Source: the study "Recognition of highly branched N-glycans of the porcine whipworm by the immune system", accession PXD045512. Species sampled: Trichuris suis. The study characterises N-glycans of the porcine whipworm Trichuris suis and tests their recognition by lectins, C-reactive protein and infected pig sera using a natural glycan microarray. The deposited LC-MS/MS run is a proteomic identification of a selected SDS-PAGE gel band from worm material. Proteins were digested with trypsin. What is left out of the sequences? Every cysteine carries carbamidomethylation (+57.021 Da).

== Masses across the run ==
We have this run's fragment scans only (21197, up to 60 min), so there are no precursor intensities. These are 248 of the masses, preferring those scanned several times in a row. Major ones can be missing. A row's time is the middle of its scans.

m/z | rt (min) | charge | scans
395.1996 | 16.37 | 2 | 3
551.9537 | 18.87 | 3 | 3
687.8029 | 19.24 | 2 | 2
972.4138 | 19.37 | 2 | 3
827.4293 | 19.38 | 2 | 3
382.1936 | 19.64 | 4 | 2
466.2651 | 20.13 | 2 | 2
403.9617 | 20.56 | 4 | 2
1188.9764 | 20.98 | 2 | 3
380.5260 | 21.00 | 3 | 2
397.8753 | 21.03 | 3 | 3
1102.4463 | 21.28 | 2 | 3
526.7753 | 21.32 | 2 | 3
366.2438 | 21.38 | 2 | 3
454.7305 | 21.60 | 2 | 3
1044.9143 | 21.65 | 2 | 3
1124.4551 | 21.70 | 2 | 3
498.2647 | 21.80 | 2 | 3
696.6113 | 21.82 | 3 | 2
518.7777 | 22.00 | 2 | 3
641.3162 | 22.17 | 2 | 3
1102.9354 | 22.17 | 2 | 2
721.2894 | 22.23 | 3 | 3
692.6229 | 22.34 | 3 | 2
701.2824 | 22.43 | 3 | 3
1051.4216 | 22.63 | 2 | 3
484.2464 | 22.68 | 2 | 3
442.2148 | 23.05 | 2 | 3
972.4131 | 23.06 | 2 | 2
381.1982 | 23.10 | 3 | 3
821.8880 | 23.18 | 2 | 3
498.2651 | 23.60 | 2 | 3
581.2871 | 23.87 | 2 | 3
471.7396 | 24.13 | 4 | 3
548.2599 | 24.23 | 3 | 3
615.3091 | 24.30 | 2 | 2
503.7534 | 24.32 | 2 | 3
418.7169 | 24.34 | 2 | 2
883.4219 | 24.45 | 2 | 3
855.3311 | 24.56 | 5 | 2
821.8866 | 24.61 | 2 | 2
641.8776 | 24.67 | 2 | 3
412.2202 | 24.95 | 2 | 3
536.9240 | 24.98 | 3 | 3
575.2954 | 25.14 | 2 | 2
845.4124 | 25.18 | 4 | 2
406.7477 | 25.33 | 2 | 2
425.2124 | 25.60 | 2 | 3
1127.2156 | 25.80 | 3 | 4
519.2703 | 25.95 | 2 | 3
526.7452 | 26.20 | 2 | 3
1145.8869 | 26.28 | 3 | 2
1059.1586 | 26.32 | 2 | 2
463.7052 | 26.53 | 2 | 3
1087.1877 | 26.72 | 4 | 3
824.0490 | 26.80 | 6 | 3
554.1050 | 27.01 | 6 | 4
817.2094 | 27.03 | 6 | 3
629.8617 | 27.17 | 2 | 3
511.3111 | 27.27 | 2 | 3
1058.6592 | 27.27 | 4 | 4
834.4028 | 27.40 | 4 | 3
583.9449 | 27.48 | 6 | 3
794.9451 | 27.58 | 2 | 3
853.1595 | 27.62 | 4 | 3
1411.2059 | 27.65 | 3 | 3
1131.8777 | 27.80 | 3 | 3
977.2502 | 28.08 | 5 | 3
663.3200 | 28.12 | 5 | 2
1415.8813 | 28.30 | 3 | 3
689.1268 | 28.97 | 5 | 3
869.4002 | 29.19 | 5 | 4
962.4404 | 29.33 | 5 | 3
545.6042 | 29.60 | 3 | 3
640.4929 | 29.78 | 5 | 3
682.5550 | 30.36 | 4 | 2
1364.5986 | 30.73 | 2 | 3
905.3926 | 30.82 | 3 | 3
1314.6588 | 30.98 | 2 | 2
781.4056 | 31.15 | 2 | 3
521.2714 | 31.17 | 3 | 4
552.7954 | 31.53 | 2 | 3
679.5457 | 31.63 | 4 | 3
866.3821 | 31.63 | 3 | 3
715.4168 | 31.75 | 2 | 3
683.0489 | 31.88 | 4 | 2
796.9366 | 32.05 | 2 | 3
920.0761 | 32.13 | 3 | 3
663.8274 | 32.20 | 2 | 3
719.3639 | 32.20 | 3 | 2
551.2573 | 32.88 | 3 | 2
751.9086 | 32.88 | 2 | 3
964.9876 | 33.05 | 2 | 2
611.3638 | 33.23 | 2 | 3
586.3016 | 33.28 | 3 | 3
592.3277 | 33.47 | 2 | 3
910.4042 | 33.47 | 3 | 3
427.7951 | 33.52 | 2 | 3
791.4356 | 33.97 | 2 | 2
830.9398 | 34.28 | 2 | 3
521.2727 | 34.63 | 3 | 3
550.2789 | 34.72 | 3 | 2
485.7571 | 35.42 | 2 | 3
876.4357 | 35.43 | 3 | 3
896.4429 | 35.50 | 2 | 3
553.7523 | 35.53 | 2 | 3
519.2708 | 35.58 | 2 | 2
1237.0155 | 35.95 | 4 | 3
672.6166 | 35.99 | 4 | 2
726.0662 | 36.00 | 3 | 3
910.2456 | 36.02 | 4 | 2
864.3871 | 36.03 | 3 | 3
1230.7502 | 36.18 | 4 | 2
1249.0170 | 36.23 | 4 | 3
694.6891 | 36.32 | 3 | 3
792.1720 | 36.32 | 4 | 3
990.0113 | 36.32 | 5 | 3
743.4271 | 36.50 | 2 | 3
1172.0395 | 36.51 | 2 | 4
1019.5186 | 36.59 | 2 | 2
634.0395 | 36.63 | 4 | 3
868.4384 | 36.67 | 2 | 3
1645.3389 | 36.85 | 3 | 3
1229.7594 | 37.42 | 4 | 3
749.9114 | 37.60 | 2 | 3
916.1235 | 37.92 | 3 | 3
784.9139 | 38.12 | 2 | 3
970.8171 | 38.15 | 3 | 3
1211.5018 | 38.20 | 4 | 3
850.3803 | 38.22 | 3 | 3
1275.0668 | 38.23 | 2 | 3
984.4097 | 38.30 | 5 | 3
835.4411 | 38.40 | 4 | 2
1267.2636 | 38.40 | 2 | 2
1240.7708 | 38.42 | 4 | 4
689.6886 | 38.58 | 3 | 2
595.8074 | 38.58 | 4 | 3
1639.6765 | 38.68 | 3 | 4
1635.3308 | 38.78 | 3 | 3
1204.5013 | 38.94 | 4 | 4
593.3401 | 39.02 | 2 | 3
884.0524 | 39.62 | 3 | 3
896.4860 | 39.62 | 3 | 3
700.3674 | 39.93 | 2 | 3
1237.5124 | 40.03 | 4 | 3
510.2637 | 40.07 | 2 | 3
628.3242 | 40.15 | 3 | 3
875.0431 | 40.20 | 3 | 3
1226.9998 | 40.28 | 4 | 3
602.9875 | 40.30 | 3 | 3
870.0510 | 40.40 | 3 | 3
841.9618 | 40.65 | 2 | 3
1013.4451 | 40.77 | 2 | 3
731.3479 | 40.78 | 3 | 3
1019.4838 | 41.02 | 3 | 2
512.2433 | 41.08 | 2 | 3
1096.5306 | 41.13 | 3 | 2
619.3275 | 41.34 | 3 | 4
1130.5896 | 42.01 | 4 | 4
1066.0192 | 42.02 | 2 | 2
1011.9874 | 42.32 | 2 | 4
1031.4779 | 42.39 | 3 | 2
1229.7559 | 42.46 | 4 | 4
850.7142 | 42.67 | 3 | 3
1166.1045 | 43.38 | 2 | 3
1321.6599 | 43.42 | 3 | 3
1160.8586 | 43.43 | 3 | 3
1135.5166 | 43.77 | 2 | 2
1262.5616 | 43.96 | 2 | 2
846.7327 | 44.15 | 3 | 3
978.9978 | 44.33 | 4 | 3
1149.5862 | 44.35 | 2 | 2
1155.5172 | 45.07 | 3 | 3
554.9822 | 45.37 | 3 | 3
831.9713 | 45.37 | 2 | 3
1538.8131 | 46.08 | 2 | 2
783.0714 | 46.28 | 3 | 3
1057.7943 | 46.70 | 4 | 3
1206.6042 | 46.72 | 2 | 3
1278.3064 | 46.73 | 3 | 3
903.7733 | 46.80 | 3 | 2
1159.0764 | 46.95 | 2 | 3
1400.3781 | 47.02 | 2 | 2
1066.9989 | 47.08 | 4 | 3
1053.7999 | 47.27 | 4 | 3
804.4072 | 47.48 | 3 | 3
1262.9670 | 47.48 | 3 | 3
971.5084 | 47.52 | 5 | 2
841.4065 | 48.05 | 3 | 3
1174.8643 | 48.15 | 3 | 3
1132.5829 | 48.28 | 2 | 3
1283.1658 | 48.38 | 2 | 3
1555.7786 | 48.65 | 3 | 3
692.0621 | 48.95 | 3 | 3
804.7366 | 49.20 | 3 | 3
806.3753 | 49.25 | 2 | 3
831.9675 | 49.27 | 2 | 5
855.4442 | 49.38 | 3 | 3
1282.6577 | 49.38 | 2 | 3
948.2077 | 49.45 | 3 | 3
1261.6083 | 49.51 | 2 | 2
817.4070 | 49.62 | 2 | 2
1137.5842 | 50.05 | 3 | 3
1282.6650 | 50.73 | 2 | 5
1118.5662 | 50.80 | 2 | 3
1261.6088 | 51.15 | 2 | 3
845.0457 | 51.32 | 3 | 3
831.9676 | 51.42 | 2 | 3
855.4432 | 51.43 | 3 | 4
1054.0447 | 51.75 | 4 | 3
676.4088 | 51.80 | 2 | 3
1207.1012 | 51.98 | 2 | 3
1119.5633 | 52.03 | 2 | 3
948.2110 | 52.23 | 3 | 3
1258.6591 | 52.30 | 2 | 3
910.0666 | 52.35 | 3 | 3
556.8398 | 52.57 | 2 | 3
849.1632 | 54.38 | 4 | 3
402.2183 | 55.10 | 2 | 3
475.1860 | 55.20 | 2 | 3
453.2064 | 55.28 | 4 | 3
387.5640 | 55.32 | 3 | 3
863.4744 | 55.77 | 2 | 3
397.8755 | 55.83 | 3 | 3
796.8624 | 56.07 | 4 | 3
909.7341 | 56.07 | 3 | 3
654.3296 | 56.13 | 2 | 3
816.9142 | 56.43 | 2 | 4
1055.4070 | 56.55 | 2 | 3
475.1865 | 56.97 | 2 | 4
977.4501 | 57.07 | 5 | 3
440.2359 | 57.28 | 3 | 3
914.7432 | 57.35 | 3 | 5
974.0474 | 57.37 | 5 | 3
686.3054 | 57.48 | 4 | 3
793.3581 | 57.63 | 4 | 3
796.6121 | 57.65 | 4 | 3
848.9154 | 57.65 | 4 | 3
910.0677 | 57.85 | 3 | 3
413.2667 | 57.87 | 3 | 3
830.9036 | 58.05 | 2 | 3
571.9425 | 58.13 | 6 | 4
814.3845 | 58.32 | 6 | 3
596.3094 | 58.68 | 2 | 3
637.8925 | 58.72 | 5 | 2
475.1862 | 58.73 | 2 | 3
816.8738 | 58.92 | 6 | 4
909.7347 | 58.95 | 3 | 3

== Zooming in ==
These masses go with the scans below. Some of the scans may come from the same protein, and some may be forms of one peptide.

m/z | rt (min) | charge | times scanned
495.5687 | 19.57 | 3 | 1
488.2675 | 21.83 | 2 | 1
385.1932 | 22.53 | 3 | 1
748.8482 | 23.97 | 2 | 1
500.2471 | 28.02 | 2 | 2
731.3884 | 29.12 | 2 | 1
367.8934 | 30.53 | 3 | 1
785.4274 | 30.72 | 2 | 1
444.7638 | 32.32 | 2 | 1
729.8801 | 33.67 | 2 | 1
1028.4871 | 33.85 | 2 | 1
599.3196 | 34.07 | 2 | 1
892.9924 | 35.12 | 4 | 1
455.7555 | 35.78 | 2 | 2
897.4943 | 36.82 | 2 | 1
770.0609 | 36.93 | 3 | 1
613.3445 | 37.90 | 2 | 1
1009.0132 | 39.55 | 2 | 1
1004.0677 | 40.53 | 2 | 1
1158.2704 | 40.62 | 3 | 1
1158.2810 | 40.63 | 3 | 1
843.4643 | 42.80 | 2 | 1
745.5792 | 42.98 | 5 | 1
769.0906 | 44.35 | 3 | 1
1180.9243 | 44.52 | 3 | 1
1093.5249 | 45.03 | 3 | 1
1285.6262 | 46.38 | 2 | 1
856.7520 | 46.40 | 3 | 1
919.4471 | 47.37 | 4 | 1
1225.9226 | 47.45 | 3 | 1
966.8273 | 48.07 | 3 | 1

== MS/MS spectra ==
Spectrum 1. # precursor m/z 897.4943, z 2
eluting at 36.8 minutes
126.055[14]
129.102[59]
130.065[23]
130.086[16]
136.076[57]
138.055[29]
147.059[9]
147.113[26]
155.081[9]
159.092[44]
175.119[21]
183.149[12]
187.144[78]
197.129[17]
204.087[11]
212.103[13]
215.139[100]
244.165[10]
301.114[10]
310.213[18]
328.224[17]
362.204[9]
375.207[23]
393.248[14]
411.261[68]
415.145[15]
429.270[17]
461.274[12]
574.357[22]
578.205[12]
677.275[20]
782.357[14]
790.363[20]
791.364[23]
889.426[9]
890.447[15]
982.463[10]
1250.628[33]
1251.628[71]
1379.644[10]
Annotation: 147.113 is y1 | 362.204 is y3 | 461.274 is y4 | 574.357 is y5 | 1250.628 is y11 | 215.139 is b2 | 328.224 is b3 | 429.270 is b4 | 129.102 is y1-H2O | 130.086 is y1-NH3 | 197.129 is b2-H2O | 310.213 is b3-H2O | 411.261 is b4-H2O | 187.144 is a2 | 415.145 is int. PDSD | 677.275 is int. PDSDYV | 136.076 is imm. Y | 1251.628 is y11 M+1
Top hit: TILTIPDSDYVLVQSK isolated at M+2
Match confidence: 0.99
Also possible: nothing close

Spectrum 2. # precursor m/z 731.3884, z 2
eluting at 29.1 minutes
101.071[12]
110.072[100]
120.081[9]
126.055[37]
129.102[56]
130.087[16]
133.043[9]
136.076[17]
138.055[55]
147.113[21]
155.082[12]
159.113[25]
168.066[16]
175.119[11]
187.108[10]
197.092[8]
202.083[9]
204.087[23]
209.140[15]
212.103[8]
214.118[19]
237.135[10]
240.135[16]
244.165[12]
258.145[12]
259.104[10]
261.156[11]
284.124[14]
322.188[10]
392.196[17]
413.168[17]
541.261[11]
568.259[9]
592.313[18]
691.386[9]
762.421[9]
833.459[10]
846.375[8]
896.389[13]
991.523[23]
Annotation: 147.113 is y1 | 261.156 is y2 | 392.196 is y3 | 592.313 is y5 | 691.386 is y6 | 762.421 is y7 | 833.459 is y8 | 991.523 is y10 | 214.118 is b2 | 129.102 is y1-H2O | 130.087 is y1-NH3 | 197.092 is b2-NH3 | 284.124 is b3-NH3 | 240.135 is int. SGL-H2O | 258.145 is int. SGL | 259.104 is int. NSG
Top hit: VNSGLGTAAVTVMNK
Match confidence: 0.99
Also possible: nothing close

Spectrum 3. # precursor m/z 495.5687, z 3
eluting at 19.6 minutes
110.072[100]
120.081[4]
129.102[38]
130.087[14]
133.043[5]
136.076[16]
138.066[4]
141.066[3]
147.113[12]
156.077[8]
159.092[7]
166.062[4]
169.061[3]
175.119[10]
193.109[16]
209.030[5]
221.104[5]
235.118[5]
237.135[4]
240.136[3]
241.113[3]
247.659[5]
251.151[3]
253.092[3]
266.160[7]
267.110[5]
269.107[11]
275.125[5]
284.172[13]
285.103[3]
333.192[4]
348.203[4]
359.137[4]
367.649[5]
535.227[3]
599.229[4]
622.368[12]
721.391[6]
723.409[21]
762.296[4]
Annotation: 147.113 is y1 | 284.172 is y2 | 247.659 is y4++ | 622.368 is y6 | 723.409 is y7 | 599.229 is b5 | 762.296 is b6 | 129.102 is y1-H2O | 130.087 is y1-NH3 | 266.160 is y2-H2O | 169.061 is b2-NH3 | 535.227 is b5-CH4SO | 251.151 is int. LH | 267.110 is int. HE | 285.103 is int. M[Oxidation]H | 348.203 is int. PLH | 110.072 is imm. H | 136.076 is imm. Y
Top hit: ANM[Oxidation]HEYTGAPLHK
Match confidence: 0.98
Also possible: nothing close

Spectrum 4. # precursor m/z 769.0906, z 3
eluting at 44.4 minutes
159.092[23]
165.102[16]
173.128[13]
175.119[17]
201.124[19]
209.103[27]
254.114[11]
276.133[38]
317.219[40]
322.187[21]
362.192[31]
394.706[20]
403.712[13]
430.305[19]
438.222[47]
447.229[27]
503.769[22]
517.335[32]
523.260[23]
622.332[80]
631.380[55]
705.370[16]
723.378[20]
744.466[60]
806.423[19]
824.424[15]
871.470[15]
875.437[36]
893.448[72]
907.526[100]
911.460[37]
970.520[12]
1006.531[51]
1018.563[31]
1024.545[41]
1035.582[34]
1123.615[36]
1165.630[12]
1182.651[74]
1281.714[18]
Annotation: 317.219 is y3 | 430.305 is y4 | 517.335 is y5 | 631.380 is y6 | 744.466 is y7 | 907.526 is y8 | 1035.582 is y9 | 1182.651 is y10 | 1281.714 is y11 | 209.103 is b2 | 322.187 is b3 | 523.260 is b5 | 622.332 is b6 | 723.378 is b7 | 362.192 is b7++ | 824.424 is b8 | 911.460 is b9 | 1024.545 is b10 | 1123.615 is b11 | 1018.563 is y9-NH3 | 1165.630 is y10-NH3 | 705.370 is b7-H2O | 806.423 is b8-H2O | 403.712 is b8-H2O++ | 893.448 is b9-H2O | 447.229 is b9-H2O++ | 1006.531 is b10-H2O | 503.769 is b10-H2O++ | 173.128 is int. LS-CO | 201.124 is int. LS | 276.133 is int. FQ
Top hit: AHLSNVTTSLVFQYLNSLGLK
Match confidence: 0.99
Also possible: nothing close

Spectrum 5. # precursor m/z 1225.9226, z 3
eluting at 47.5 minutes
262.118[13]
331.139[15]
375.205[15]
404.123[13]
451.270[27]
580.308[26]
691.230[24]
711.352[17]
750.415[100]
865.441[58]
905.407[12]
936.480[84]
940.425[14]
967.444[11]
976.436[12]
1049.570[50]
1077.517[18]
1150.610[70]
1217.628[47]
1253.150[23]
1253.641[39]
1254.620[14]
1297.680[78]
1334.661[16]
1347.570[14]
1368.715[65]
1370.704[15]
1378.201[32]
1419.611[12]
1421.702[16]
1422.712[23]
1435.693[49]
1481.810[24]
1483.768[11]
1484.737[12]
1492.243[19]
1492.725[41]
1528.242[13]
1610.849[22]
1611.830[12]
Annotation: 451.270 is y3 | 580.308 is y4 | 750.415 is y6 | 865.441 is y7 | 936.480 is y8 | 1049.570 is y9 | 1150.610 is y10 | 1297.680 is y11 | 1368.715 is y12 | 1481.810 is y13 | 1610.849 is y14 | 262.118 is b2 | 905.407 is b17++ | 976.436 is b19++ | 331.139 is b3-H2O
Top hit: FNSISISGYHMQ[Deamidated]EAGADAALELAFTLADGIEYIR isolated at M+1
Match confidence: 0.55
Also possible: FNSISISGYHMQEAGADAALELAFTLADGIEYIR isolated at M+2 (confidence 0.30)
The extra dalton could be deamidation or an isotope peak.

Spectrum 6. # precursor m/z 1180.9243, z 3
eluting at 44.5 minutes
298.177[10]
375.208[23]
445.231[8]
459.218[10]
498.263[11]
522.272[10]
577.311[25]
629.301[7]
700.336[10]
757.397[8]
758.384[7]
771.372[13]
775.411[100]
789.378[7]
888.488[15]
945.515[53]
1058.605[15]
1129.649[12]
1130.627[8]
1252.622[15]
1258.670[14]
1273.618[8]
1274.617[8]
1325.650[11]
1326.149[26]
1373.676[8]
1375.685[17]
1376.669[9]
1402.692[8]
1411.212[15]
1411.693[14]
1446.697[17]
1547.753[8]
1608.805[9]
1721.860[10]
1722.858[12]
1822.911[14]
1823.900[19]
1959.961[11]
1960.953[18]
Annotation: 577.311 is y5 | 775.411 is y7 | 888.488 is y8 | 945.515 is y9 | 1058.605 is y10 | 1129.649 is y11 | 1258.670 is y12 | 1721.860 is y16 | 1822.911 is y17 | 1959.961 is y18 | 1252.622 is y24++ | 1326.149 is y25++ | 1375.685 is y26++ | 1411.212 is y27++ | 1446.697 is y28++ | 1547.753 is y30++ | 445.231 is b4 | 789.378 is b8 | 757.397 is y7-H2O | 758.384 is y7-NH3 | 1402.692 is y27-NH3++ | 298.177 is b3-H2O | 498.263 is b5-H2O | 629.301 is b6-H2O | 700.336 is b7-H2O | 771.372 is b8-H2O | 1373.676 is b27-H2O++ | 1722.858 is y16 M+1 | 1823.900 is y17 M+1 | 1960.953 is y18 M+1
Top hit: TTIEAMAAVFGGTQ[Deamidated]SLHTNSFDEALGLPTPFSAR isolated at M+2
Match confidence: 0.45
Also possible: TTIEAMAAVFGGTQSLHTN[Deamidated]SFDEALGLPTPFSAR isolated at M+2 (confidence 0.45)

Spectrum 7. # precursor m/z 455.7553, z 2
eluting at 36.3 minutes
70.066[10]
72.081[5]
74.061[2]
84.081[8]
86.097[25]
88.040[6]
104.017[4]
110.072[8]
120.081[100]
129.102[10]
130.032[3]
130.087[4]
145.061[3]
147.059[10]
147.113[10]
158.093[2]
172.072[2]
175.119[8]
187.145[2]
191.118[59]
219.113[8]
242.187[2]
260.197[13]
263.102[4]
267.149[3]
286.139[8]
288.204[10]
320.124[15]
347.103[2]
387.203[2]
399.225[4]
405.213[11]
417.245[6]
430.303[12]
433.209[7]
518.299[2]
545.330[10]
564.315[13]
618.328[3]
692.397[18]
Annotation: 147.113 is y1 | 260.197 is y2 | 430.303 is y4 | 545.330 is y5 | 692.397 is y6 | 219.113 is b2 | 129.102 is y1-H2O | 130.087 is y1-NH3 | 242.187 is y2-H2O | 191.118 is a2 | 263.102 is int. FD | 286.139 is int. DGL | 320.124 is int. FDG | 399.225 is int. DGLL | 433.209 is int. FDGL | 84.081 is imm. K-NH3 | 86.097 is imm. L/I | 88.040 is imm. D | 120.081 is imm. F
Top hit: AFFDGLLK
Match confidence: 0.99
Also possible: nothing close

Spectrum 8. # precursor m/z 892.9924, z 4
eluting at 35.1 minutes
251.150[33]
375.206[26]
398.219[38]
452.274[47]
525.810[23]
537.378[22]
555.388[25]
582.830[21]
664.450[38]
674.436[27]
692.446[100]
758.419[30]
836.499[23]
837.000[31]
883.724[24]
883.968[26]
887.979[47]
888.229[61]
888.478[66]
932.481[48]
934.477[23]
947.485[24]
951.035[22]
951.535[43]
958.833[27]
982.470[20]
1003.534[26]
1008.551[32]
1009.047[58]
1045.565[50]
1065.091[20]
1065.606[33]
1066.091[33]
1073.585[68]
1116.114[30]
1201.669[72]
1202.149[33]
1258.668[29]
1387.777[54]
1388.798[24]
Annotation: nothing assigned
Top hit: unassigned

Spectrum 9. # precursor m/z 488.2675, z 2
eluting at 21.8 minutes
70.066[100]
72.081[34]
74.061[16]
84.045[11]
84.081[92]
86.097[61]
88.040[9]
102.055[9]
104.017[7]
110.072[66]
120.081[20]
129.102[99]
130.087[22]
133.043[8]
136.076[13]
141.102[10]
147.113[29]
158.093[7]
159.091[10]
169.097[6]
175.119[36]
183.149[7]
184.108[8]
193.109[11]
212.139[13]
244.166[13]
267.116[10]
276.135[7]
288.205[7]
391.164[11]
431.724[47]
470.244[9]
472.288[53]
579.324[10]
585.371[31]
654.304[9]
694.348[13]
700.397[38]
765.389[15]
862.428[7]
Annotation: 175.119 is y1 | 288.205 is y2 | 472.288 is y4 | 585.371 is y5 | 700.397 is y6 | 276.135 is b2 | 391.164 is b3 | 158.093 is y1-NH3 | 212.139 is b2-CH4SO | 70.066 is imm. P | 84.081 is imm. K-NH3 | 86.097 is imm. L/I | 88.040 is imm. D
Top hit: M[Oxidation]KDIPSIR
Match confidence: 0.99
Also possible: nothing close

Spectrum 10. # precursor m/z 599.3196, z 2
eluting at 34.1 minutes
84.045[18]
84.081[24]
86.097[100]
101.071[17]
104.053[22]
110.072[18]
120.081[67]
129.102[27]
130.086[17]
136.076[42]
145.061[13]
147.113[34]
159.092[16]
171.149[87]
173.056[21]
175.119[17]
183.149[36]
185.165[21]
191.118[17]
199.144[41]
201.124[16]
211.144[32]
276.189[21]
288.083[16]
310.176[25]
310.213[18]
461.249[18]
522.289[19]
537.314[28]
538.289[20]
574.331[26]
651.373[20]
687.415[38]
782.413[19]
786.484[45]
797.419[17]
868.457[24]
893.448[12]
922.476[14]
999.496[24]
Annotation: 147.113 is y1 | 522.289 is y4 | 797.419 is y6 | 868.457 is y7 | 999.496 is y8 | 199.144 is b2 | 922.476 is b8 | 129.102 is y1-H2O | 130.086 is y1-NH3 | 171.149 is a2 | 84.045 is imm. E-H2O | 84.081 is imm. K-NH3 | 101.071 is imm. Q | 104.053 is imm. M | 120.081 is imm. F
Top hit: VVMAFQFVEK
Match confidence: 0.99
Also possible: nothing close

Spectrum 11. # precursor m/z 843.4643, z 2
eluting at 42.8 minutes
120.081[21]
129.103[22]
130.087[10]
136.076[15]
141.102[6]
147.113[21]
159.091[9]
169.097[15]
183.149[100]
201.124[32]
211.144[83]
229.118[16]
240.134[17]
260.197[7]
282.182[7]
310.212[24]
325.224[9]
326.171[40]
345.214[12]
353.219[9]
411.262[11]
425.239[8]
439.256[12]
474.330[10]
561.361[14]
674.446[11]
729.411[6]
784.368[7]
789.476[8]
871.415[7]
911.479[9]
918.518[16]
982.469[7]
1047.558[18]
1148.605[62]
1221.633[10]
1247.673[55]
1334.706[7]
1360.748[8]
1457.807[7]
Annotation: 147.113 is y1 | 260.197 is y2 | 474.330 is y4 | 561.361 is y5 | 674.446 is y6 | 789.476 is y7 | 918.518 is y8 | 1047.558 is y9 | 1148.605 is y10 | 1247.673 is y11 | 1360.748 is y12 | 1457.807 is y13 | 729.411 is y13++ | 229.118 is b2 | 326.171 is b3 | 439.256 is b4 | 129.103 is y1-H2O | 130.087 is y1-NH3 | 201.124 is a2 | 411.262 is a4 | 183.149 is int. LP-CO | 211.144 is int. LP | 310.212 is int. PIV
Top hit: DLPIVTEEDLSTLIK
Match confidence: 0.99
Also possible: nothing close

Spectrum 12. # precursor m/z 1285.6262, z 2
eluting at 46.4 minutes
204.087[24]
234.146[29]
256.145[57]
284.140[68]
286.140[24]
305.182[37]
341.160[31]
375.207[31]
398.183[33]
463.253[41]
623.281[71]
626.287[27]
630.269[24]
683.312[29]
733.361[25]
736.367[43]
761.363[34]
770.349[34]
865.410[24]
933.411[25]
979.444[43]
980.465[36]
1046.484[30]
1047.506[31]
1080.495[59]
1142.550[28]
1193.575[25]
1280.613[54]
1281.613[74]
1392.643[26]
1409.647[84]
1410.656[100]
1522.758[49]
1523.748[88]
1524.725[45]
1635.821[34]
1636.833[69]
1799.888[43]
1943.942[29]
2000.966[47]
Annotation: 234.146 is y2 | 305.182 is y3 | 463.253 is y5 | 623.281 is y6 | 736.367 is y7 | 865.410 is y8 | 979.444 is y9 | 1080.495 is y10 | 1193.575 is y11 | 1280.613 is y12 | 1409.647 is y13 | 1522.758 is y14 | 1635.821 is y15 | 286.140 is b3 | 626.287 is b6 | 683.312 is b7 | 770.349 is b8 | 933.411 is b9 | 1046.484 is b10 | 1392.643 is y13-NH3 | 256.145 is int. PW-CO | 284.140 is int. PW | 341.160 is int. PWG | 398.183 is int. PWGG | 1281.613 is y12 M+1 | 1410.656 is y13 M+1 | 1636.833 is y15 M+1
Top hit: VADPWGGSYLIESLTNELCSAASK isolated at M+2
Match confidence: 0.99
Also possible: nothing close

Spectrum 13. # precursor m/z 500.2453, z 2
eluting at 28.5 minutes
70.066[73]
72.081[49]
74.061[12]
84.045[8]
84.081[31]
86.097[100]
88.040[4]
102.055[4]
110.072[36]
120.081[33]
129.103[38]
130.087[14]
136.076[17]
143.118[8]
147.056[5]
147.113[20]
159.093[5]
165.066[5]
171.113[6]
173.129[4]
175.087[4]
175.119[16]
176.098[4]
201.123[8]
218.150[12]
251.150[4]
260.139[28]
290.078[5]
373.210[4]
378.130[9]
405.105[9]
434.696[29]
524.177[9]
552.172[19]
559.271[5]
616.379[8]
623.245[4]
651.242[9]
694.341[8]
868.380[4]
Annotation: nothing assigned
Top hit: not identified

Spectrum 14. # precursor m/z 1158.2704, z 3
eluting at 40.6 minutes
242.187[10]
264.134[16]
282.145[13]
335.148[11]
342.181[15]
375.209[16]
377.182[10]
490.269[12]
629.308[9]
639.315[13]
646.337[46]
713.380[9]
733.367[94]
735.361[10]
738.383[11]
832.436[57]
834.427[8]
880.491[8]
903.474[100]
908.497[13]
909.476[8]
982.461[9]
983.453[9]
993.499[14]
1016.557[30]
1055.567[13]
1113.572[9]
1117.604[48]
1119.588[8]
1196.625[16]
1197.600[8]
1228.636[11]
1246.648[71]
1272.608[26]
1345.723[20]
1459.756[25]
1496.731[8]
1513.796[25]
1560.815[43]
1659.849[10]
Annotation: 335.148 is y2 | 646.337 is y5 | 733.367 is y6 | 832.436 is y7 | 903.474 is y8 | 1016.557 is y9 | 1117.604 is y10 | 1246.648 is y11 | 1345.723 is y12 | 1459.756 is y13 | 1560.815 is y14 | 1659.849 is y15 | 242.187 is b2 | 880.491 is b8 | 1513.796 is b14 | 1113.572 is b21++ | 1228.636 is b23++ | 629.308 is y5-NH3 | 342.181 is int. PPF | 639.315 is int. PPFPAE
Top hit: LKPPFPAEVGLFGCPTTVTNVETIAVSPTICR isolated at M+1
Match confidence: 0.90
Also possible: nothing close

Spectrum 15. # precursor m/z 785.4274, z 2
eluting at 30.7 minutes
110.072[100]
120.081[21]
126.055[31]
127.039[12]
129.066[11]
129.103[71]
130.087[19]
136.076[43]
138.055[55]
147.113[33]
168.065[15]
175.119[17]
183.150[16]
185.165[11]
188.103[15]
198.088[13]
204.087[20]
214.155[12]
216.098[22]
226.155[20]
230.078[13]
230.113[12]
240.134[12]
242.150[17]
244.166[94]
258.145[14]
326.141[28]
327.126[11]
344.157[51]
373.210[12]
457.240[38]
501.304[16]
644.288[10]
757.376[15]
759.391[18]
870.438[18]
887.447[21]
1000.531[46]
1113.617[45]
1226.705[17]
Annotation: 147.113 is y1 | 244.166 is y2 | 501.304 is y5 | 759.391 is y7 | 887.447 is y8 | 1000.531 is y9 | 1113.617 is y10 | 1226.705 is y11 | 216.098 is b2 | 344.157 is b3 | 457.240 is b4 | 129.103 is y1-H2O | 130.087 is y1-NH3 | 226.155 is y2-H2O | 198.088 is b2-H2O | 327.126 is b3-NH3 | 188.103 is a2 | 214.155 is int. QI-CO | 230.113 is int. TQ | 240.134 is int. SGL-H2O | 242.150 is int. QI | 258.145 is int. SGL
Top hit: NTQIILQEESGLPK
Match confidence: 0.99
Also possible: nothing close

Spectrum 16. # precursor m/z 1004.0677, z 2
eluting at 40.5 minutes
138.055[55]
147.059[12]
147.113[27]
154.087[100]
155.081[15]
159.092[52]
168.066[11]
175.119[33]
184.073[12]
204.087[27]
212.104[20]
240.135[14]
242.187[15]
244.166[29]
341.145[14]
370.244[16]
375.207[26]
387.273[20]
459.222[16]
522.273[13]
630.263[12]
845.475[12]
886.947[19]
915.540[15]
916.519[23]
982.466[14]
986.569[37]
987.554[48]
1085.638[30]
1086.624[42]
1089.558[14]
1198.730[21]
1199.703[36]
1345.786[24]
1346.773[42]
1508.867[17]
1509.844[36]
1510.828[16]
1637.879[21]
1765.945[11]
Annotation: 175.119 is y1 | 387.273 is y3 | 915.540 is y8 | 986.569 is y9 | 1085.638 is y10 | 1198.730 is y11 | 1345.786 is y12 | 1508.867 is y13 | 242.187 is b2 | 370.244 is b3 | 916.519 is b16++
Top hit: LKQQYFLVAATLQDIVR isolated at M+1
Match confidence: 0.90
Also possible: nothing close

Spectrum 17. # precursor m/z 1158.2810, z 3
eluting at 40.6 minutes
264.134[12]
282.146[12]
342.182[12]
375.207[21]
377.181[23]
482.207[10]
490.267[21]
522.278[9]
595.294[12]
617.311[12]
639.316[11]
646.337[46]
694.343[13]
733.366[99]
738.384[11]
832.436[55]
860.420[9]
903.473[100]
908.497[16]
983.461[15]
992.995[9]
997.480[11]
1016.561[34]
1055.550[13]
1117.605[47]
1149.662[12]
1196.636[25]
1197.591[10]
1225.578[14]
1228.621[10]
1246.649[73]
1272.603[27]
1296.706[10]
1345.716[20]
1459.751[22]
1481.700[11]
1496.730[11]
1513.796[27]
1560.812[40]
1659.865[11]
Annotation: 646.337 is y5 | 733.366 is y6 | 832.436 is y7 | 903.473 is y8 | 1016.561 is y9 | 1117.605 is y10 | 1246.649 is y11 | 1345.716 is y12 | 1459.751 is y13 | 1560.812 is y14 | 1659.865 is y15 | 1149.662 is b11 | 1513.796 is b14 | 1228.621 is b23++ | 1055.550 is b20-NH3++ | 342.182 is int. PPF | 639.316 is int. PPFPAE
Top hit: LKPPFPAEVGLFGCPTTVTNVETIAVSPTICR isolated at M+1
Match confidence: 0.90
Also possible: nothing close

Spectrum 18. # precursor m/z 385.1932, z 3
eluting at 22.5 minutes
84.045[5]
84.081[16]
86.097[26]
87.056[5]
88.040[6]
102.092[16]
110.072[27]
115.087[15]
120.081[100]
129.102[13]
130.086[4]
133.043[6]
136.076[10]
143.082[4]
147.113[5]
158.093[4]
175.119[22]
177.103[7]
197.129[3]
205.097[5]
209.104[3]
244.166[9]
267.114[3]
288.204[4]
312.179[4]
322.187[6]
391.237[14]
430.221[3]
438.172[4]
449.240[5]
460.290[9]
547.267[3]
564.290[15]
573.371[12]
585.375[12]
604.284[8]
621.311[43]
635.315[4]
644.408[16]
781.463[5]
Annotation: 175.119 is y1 | 312.179 is y2 | 449.240 is y3 | 635.315 is y4 | 158.093 is y1-NH3 | 430.221 is y6-NH3++ | 87.056 is a1 | 84.045 is imm. Q-NH3 | 86.097 is imm. L/I | 110.072 is imm. H | 136.076 is imm. Y
Top hit: NYQLWHHR
Match confidence: 0.98
Also possible: nothing close

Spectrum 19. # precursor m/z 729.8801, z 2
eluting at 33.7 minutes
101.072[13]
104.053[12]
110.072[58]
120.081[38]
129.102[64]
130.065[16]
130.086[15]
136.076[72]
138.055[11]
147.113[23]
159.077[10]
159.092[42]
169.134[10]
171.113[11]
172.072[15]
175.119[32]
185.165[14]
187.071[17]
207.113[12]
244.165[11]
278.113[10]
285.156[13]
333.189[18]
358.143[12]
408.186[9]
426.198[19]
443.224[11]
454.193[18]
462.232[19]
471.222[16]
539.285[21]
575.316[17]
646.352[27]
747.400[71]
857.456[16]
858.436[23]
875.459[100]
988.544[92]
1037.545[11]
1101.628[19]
Annotation: 175.119 is y1 | 333.189 is y3 | 462.232 is y4 | 575.316 is y5 | 646.352 is y6 | 747.400 is y7 | 875.459 is y8 | 988.544 is y9 | 1101.628 is y10 | 187.071 is b2 | 471.222 is b5 | 857.456 is y8-H2O | 858.436 is y8-NH3 | 454.193 is b5-NH3 | 159.077 is a2 | 443.224 is a5 | 172.072 is int. GN | 285.156 is int. GNL | 101.072 is imm. Q
Top hit: GEGNLLQTAIEASR
Match confidence: 0.99
Also possible: nothing close

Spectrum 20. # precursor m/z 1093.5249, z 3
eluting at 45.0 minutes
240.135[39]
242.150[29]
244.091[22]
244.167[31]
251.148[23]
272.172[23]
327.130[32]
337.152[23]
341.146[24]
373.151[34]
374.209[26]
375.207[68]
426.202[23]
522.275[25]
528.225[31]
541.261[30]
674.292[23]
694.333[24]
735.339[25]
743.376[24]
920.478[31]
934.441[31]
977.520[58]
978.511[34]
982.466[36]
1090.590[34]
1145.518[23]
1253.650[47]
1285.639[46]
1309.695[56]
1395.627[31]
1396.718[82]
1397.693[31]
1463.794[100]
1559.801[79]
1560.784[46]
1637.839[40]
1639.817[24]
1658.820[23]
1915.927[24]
Annotation: 977.520 is y9 | 1090.590 is y10 | 1253.650 is y11 | 1463.794 is y13 | 244.091 is b2 | 272.172 is y5-H2O++ | 373.151 is b3-H2O
Top hit: ENFASYANSSEWADIQPIYLSEAETSILK isolated at M+2
Match confidence: 0.45
Also possible: ENFASYAN[Deamidated]SSEWADIQPIYLSEAETSILK isolated at M+1 (confidence 0.10); other (confidence 0.45)
The extra dalton could be deamidation or an isotope peak.

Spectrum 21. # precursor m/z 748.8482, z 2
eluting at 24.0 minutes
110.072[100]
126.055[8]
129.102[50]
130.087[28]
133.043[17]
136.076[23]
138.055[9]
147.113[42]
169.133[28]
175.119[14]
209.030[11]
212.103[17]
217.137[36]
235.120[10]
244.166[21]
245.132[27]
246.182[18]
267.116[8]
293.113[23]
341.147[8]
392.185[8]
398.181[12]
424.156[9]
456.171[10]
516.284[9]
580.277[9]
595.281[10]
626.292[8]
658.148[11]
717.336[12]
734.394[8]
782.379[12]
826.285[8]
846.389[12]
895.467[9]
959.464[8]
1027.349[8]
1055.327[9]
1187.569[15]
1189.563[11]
Annotation: 147.113 is y1 | 580.277 is y6 | 717.336 is y7 | 959.464 is y9 | 626.292 is y11++ | 245.132 is b2 | 129.102 is y1-H2O | 130.087 is y1-NH3 | 782.379 is y8-CH4SO | 895.467 is y9-CH4SO | 1187.569 is y11-CH4SO | 217.137 is a2 | 293.113 is int. YE | 424.156 is int. MYE | 110.072 is imm. H | 136.076 is imm. Y
Top hit: IMYEIEHTGGM[Oxidation]AK isolated at M+1
Match confidence: 0.99
Also possible: nothing close

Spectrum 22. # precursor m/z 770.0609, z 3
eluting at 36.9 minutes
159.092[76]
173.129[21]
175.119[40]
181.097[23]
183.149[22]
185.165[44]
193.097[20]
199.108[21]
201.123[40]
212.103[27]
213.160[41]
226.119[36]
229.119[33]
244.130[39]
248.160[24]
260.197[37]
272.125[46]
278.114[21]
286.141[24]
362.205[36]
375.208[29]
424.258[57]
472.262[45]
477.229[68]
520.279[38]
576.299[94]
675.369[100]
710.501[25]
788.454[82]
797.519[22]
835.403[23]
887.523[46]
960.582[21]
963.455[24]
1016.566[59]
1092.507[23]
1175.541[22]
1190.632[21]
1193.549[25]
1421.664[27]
Annotation: 248.160 is y2 | 362.205 is y3 | 477.229 is y4 | 576.299 is y5 | 675.369 is y6 | 788.454 is y7 | 887.523 is y8 | 1016.566 is y9 | 520.279 is b4 | 835.403 is b7 | 963.455 is b8 | 1092.507 is b9 | 1193.549 is b10 | 1421.664 is b12 | 1175.541 is b10-H2O | 173.129 is int. TV-CO | 185.165 is int. VL-CO | 201.123 is int. TV | 213.160 is int. VL | 229.119 is int. LD
Top hit: YKLDPSMQETVEVLVVDNTK
Match confidence: 0.99
Also possible: nothing close

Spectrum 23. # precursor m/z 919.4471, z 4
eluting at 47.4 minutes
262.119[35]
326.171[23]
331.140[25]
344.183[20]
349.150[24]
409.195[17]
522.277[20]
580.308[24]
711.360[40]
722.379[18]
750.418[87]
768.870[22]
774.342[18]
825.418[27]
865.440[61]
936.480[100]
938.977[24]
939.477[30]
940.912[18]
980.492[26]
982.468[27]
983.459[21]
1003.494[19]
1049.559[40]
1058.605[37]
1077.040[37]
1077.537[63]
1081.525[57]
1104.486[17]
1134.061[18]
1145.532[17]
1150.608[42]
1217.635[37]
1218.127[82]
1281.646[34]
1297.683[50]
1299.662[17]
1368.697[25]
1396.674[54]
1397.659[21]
Annotation: 580.308 is y4 | 750.418 is y6 | 865.440 is y7 | 936.480 is y8 | 1049.559 is y9 | 1150.608 is y10 | 1297.683 is y11 | 262.119 is b2 | 349.150 is b3 | 940.912 is b18++ | 331.140 is b3-H2O | 1145.532 is b22-NH3++ | 1396.674 is b27-H2O++
Top hit: FNSISISGYHMQ[Deamidated]EAGADAALELAFTLADGIEYIR
Match confidence: 0.65
Also possible: FNSISISGYHMQEAGADAALELAFTLADGIEYIR isolated at M+1 (confidence 0.20)
The extra dalton could be deamidation or an isotope peak.

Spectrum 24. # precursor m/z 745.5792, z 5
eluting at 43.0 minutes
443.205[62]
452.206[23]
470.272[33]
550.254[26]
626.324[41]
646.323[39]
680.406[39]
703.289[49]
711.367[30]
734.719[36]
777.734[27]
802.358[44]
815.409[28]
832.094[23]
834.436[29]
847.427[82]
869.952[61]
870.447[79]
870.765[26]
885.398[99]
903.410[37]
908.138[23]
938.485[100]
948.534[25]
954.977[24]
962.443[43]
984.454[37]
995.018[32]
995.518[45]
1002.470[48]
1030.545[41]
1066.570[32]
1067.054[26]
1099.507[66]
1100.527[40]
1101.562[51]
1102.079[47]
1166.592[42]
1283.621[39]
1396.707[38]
Annotation: 847.427 is y6 | 962.443 is y7 | 1099.507 is y8 | 550.254 is y8++ | 1283.621 is y10 | 1396.707 is y11 | 834.436 is y14++ | 869.952 is y15++ | 938.485 is y16++ | 995.018 is y17++ | 1030.545 is y18++ | 1101.562 is y20++ | 734.719 is y20+++ | 777.734 is y21+++ | 832.094 is y22+++ | 703.289 is b7 | 802.358 is b8 | 903.410 is b9 | 1002.470 is b10 | 885.398 is b9-H2O | 984.454 is b10-H2O | 870.447 is y15++ M+1 | 995.518 is y17++ M+1
Top hit: MPSGIGCVTVLNYEAAALHAASILALHDHYVWSR isolated at M+1
Match confidence: 0.90
Also possible: MPSGIGCVTVLN[Deamidated]YEAAALHAASILALHDHYVWSR (confidence 0.05)
The extra dalton could be deamidation or an isotope peak.

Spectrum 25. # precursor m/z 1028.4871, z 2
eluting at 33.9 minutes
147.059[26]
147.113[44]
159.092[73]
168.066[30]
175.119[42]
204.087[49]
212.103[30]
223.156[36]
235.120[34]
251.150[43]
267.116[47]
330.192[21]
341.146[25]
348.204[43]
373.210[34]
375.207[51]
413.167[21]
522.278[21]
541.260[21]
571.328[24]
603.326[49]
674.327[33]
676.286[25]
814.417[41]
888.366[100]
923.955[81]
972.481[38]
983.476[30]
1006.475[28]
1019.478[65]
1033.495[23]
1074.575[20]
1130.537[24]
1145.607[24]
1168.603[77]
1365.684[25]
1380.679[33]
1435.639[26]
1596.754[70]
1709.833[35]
Annotation: 175.119 is y1 | 674.327 is y5 | 1019.478 is p-H2O++ | 159.092 is imm. W
Top hit: VELFYKDDSLGDPEWSR
Match confidence: 0.45
Also possible: other (confidence 0.55)

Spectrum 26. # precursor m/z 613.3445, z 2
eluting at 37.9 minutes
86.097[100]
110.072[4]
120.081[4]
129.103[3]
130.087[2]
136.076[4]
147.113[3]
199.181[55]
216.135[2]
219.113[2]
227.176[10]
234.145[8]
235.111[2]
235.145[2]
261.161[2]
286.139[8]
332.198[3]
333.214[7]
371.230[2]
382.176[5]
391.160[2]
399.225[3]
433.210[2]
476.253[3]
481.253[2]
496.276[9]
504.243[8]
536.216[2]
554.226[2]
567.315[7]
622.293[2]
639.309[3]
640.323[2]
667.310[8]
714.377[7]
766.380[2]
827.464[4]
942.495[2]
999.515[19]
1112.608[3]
Annotation: 147.113 is y1 | 234.145 is y2 | 333.214 is y3 | 496.276 is y4 | 567.315 is y5 | 714.377 is y6 | 827.464 is y7 | 942.495 is y8 | 999.515 is y9 | 1112.608 is y10 | 227.176 is b2 | 399.225 is b4 | 129.103 is y1-H2O | 130.087 is y1-NH3 | 216.135 is y2-H2O | 199.181 is a2 | 371.230 is a4 | 219.113 is int. FA | 261.161 is int. IF | 286.139 is int. IGD | 332.198 is int. IFA | 382.176 is int. FAY | 433.210 is int. GDIF | 86.097 is imm. L/I | 120.081 is imm. F | 136.076 is imm. Y
Top hit: IIGDIFAYVSK
Match confidence: 0.99
Also possible: nothing close

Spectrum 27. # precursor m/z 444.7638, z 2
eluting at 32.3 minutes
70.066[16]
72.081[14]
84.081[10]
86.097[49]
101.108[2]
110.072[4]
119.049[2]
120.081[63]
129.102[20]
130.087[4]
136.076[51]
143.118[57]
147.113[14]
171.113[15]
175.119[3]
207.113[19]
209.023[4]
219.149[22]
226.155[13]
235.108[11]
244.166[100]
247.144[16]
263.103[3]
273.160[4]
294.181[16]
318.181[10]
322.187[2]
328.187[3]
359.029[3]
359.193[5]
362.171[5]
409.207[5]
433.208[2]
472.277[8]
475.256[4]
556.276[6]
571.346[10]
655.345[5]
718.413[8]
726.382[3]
Annotation: 147.113 is y1 | 244.166 is y2 | 359.193 is y3 | 472.277 is y4 | 571.346 is y5 | 718.413 is y6 | 171.113 is b2 | 318.181 is b3 | 129.102 is y1-H2O | 130.087 is y1-NH3 | 226.155 is y2-H2O | 143.118 is a2 | 219.149 is int. FV-CO | 247.144 is int. FV | 328.187 is int. VID | 475.256 is int. FVID | 70.066 is imm. P | 72.081 is imm. V | 84.081 is imm. K-NH3 | 86.097 is imm. L/I | 101.108 is imm. K | 120.081 is imm. F
Top hit: GLFVIDPK
Match confidence: 0.99
Also possible: nothing close
Probable second peptide in the scan: YAVFDFK (2+, m/z 445.23): 235.108 is b2 | 294.181 is y2 | 409.207 is y3 | 556.276 is y4 | 655.345 is y5 | 726.382 is y6

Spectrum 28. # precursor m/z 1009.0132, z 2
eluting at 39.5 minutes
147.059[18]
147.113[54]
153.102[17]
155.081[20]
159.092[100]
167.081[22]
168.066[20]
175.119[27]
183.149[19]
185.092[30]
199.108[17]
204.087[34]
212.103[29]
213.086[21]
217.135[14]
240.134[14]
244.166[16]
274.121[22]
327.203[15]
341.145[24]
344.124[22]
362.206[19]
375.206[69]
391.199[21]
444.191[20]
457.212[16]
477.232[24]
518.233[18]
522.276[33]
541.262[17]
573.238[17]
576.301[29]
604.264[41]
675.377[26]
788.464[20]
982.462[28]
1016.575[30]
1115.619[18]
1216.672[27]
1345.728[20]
Compared with scan 22, the neutral mass is about 291.15 Da lighter. Recurring here: that scan's y3, y4, y5, y6, y7 and y9.
Annotation: 147.113 is y1 | 362.206 is y3 | 477.232 is y4 | 576.301 is y5 | 675.377 is y6 | 788.464 is y7 | 1016.575 is y9 | 1115.619 is y10 | 1216.672 is y11 | 1345.728 is y12 | 444.191 is int. PSMQ | 573.238 is int. PSMQE
Top hit: LDPSMQETVEVLVVDNTK
Match confidence: 0.99
Also possible: nothing close

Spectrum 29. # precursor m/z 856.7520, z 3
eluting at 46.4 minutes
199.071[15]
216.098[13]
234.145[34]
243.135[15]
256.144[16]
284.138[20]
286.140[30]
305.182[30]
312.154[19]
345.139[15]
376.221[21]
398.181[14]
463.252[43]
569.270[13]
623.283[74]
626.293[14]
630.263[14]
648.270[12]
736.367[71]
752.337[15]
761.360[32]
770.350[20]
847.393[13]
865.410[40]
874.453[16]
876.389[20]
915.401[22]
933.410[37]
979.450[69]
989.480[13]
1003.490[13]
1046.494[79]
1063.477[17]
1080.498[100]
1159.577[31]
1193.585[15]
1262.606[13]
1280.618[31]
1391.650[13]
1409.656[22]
Annotation: 234.145 is y2 | 305.182 is y3 | 376.221 is y4 | 463.252 is y5 | 623.283 is y6 | 736.367 is y7 | 865.410 is y8 | 979.450 is y9 | 1080.498 is y10 | 1193.585 is y11 | 1280.618 is y12 | 1409.656 is y13 | 286.140 is b3 | 569.270 is b5 | 626.293 is b6 | 770.350 is b8 | 933.410 is b9 | 1046.494 is b10 | 1159.577 is b11 | 847.393 is y8-H2O | 1063.477 is y10-NH3 | 1262.606 is y12-H2O | 1391.650 is y13-H2O | 752.337 is b8-H2O | 915.401 is b9-H2O | 216.098 is int. TN | 243.135 is int. IE | 256.144 is int. PW-CO | 284.138 is int. PW | 345.139 is int. TNE | 398.181 is int. PWGG
Top hit: VADPWGGSYLIESLTNELCSAASK
Match confidence: 0.99
Also possible: nothing close

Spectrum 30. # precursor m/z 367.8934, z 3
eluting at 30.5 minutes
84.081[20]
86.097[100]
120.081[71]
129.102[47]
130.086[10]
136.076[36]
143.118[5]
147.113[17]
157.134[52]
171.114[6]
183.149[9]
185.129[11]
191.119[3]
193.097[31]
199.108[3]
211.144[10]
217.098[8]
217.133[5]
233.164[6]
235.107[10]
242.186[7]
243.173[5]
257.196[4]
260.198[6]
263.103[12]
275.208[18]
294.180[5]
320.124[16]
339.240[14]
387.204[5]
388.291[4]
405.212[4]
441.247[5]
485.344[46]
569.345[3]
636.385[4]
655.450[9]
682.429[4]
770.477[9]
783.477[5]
Annotation: 147.113 is y1 | 275.208 is y2 | 388.291 is y3 | 485.344 is y4 | 243.173 is y4++ | 655.450 is y6 | 770.477 is y7 | 185.129 is b2 | 129.102 is y1-H2O | 130.086 is y1-NH3 | 257.196 is y2-H2O | 157.134 is a2 | 143.118 is int. GI-CO | 171.114 is int. GI | 183.149 is int. IP-CO | 211.144 is int. IP | 235.107 is int. FD-CO | 242.186 is int. LK | 263.103 is int. FD | 320.124 is int. FDG | 339.240 is int. PLK | 84.081 is imm. K-NH3 | 86.097 is imm. L/I | 120.081 is imm. F
Top hit: ALFDGIPLKK
Match confidence: 0.99
Also possible: nothing close

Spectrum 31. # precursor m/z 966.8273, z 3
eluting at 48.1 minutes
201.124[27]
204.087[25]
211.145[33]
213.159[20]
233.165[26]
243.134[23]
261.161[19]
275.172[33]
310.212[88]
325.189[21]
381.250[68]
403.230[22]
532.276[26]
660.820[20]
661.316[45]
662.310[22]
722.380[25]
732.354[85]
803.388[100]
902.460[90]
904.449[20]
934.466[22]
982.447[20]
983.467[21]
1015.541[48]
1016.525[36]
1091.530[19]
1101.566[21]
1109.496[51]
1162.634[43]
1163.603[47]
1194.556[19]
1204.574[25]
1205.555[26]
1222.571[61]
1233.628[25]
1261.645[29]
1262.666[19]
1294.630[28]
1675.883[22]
Annotation: 275.172 is y3 | 403.230 is y4 | 532.276 is y5 | 661.316 is y6 | 732.354 is y7 | 803.388 is y8 | 902.460 is y9 | 1015.541 is y10 | 201.124 is b2 | 1109.496 is b11 | 1222.571 is b12 | 1204.574 is b12-H2O | 1205.555 is b12-NH3 | 211.145 is int. IP | 213.159 is int. VI | 233.165 is int. FI-CO | 261.161 is int. FI | 310.212 is int. VIP | 381.250 is int. AVIP
Top hit: ISTSM[Oxidation]TMNGAVIPVLAMFIVAAEEQGAK isolated at M+3
Match confidence: 0.45
Also possible: ISTSMTM[Oxidation]NGAVIPVLAMFIVAAEEQGAK isolated at M+3 (confidence 0.45)
These differ only in where the modification sits.

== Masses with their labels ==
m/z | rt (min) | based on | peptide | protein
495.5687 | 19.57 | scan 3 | ANM[Oxidation]HEYTGAPLHK | methylmalonyl-CoA mutase (A0A085LVT2)
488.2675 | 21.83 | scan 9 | M[Oxidation]KDIPSIR | NADH dehydrogenase [ubiquinone] flavoprotein 1, mitochondrial (A0A085LUY2)
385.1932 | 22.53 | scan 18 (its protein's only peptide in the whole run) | NYQLWHHR | Protein farnesyltransferase/geranylgeranyltransferase type-1 subunit alpha (A0A085NIF7) (rests on one peptide)
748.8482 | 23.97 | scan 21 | IMYEIEHTGGM[Oxidation]AK isolated at M+1 | methylmalonyl-CoA mutase (A0A085LVT2)
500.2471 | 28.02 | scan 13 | unlabelled | -
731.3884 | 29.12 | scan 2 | VNSGLGTAAVTVMNK | NADH dehydrogenase [ubiquinone] flavoprotein 1, mitochondrial (A0A085LUY2)
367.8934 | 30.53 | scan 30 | ALFDGIPLKK | methylmalonyl-CoA mutase (A0A085LVT2)
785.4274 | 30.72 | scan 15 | NTQIILQEESGLPK | methylmalonyl-CoA mutase (A0A085LVT2)
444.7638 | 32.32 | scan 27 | GLFVIDPK | thioredoxin-dependent peroxiredoxin (A0A085M0W0)
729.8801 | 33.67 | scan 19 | GEGNLLQTAIEASR | methylmalonyl-CoA mutase (A0A085LVT2)
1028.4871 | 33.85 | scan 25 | VELFYKDDSLGDPEWSR (only a guess) | PurE domain-containing protein (A0A085NP07), if the peptide is right
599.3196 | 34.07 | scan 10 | VVMAFQFVEK | thioredoxin-dependent peroxiredoxin (A0A085M0W0)
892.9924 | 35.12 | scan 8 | unlabelled | -
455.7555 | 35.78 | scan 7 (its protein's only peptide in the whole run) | AFFDGLLK | Small ribosomal subunit protein uS5m (A0A085N2I6) (rests on one peptide)
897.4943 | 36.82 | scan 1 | TILTIPDSDYVLVQSK isolated at M+2 | PurE domain-containing protein (A0A085NP07)
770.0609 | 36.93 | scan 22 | YKLDPSMQETVEVLVVDNTK | methylmalonyl-CoA mutase (A0A085LVT2)
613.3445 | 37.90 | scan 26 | IIGDIFAYVSK | methylmalonyl-CoA mutase (A0A085LVT2)
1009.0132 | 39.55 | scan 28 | LDPSMQETVEVLVVDNTK | methylmalonyl-CoA mutase (A0A085LVT2)
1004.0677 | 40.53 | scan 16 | LKQQYFLVAATLQDIVR isolated at M+1 | Alpha-1,4 glucan phosphorylase (A0A085NIT5)
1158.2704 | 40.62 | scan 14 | LKPPFPAEVGLFGCPTTVTNVETIAVSPTICR isolated at M+1 | NADH dehydrogenase [ubiquinone] flavoprotein 1, mitochondrial (A0A085LUY2)
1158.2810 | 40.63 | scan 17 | LKPPFPAEVGLFGCPTTVTNVETIAVSPTICR isolated at M+1 | NADH dehydrogenase [ubiquinone] flavoprotein 1, mitochondrial (A0A085LUY2)
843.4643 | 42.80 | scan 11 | DLPIVTEEDLSTLIK | PurE domain-containing protein (A0A085NP07)
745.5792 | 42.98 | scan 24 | MPSGIGCVTVLNYEAAALHAASILALHDHYVWSR isolated at M+1 | PurE domain-containing protein (A0A085NP07)
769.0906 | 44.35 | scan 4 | AHLSNVTTSLVFQYLNSLGLK | PurE domain-containing protein (A0A085NP07)
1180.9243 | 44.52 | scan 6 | TTIEAMAAVFGGTQ[Deamidated]SLHTNSFDEALGLPTPFSAR isolated at M+2 (uncertain) | methylmalonyl-CoA mutase (A0A085LVT2)
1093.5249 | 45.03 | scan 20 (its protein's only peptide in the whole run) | ENFASYANSSEWADIQPIYLSEAETSILK isolated at M+2 (only a guess) | Protein farnesyltransferase/geranylgeranyltransferase type-1 subunit alpha (A0A085NIF7), if the peptide is right (rests on one peptide)
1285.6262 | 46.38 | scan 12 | VADPWGGSYLIESLTNELCSAASK isolated at M+2 | methylmalonyl-CoA mutase (A0A085LVT2)
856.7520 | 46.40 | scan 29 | VADPWGGSYLIESLTNELCSAASK | methylmalonyl-CoA mutase (A0A085LVT2)
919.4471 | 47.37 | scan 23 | FNSISISGYHMQ[Deamidated]EAGADAALELAFTLADGIEYIR (uncertain) | methylmalonyl-CoA mutase (A0A085LVT2)
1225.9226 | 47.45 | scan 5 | FNSISISGYHMQ[Deamidated]EAGADAALELAFTLADGIEYIR isolated at M+1 (uncertain) | methylmalonyl-CoA mutase (A0A085LVT2)
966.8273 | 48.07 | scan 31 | ISTSM[Oxidation]TMNGAVIPVLAMFIVAAEEQGAK isolated at M+3 (site uncertain) | methylmalonyl-CoA mutase (A0A085LVT2)

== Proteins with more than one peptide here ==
- Scans 1, 4, 11 and 24: 4 peptides of PurE domain-containing protein (M513_04951, A0A085NP07). These scans cover residues 40-55, 73-93, 252-266 and 386-419 of its 455 residues. Scan 25 may belong here too.
- Scans 2, 9, 14 and 17: 3 peptides of NADH dehydrogenase [ubiquinone] flavoprotein 1, mitochondrial (M513_10333, A0A085LUY2). These scans cover residues 231-262, 351-365 and 456-463 of its 477 residues.
- Scans 3, 5, 6, 12, 15, 19, 21, 22, 23, 26, 28, 29, 30 and 31: 12 peptides of methylmalonyl-CoA mutase (M513_10020, A0A085LVT2). These scans cover residues 28-40, 171-208, 240-250, 255-288, 369-402, 406-456, 491-510 and 544-557 of its 754 residues.
- Scans 10 and 27: 2 peptides of thioredoxin-dependent peroxiredoxin (M513_08294, A0A085M0W0). These scans cover residues 180-187 and 210-219 of its 461 residues.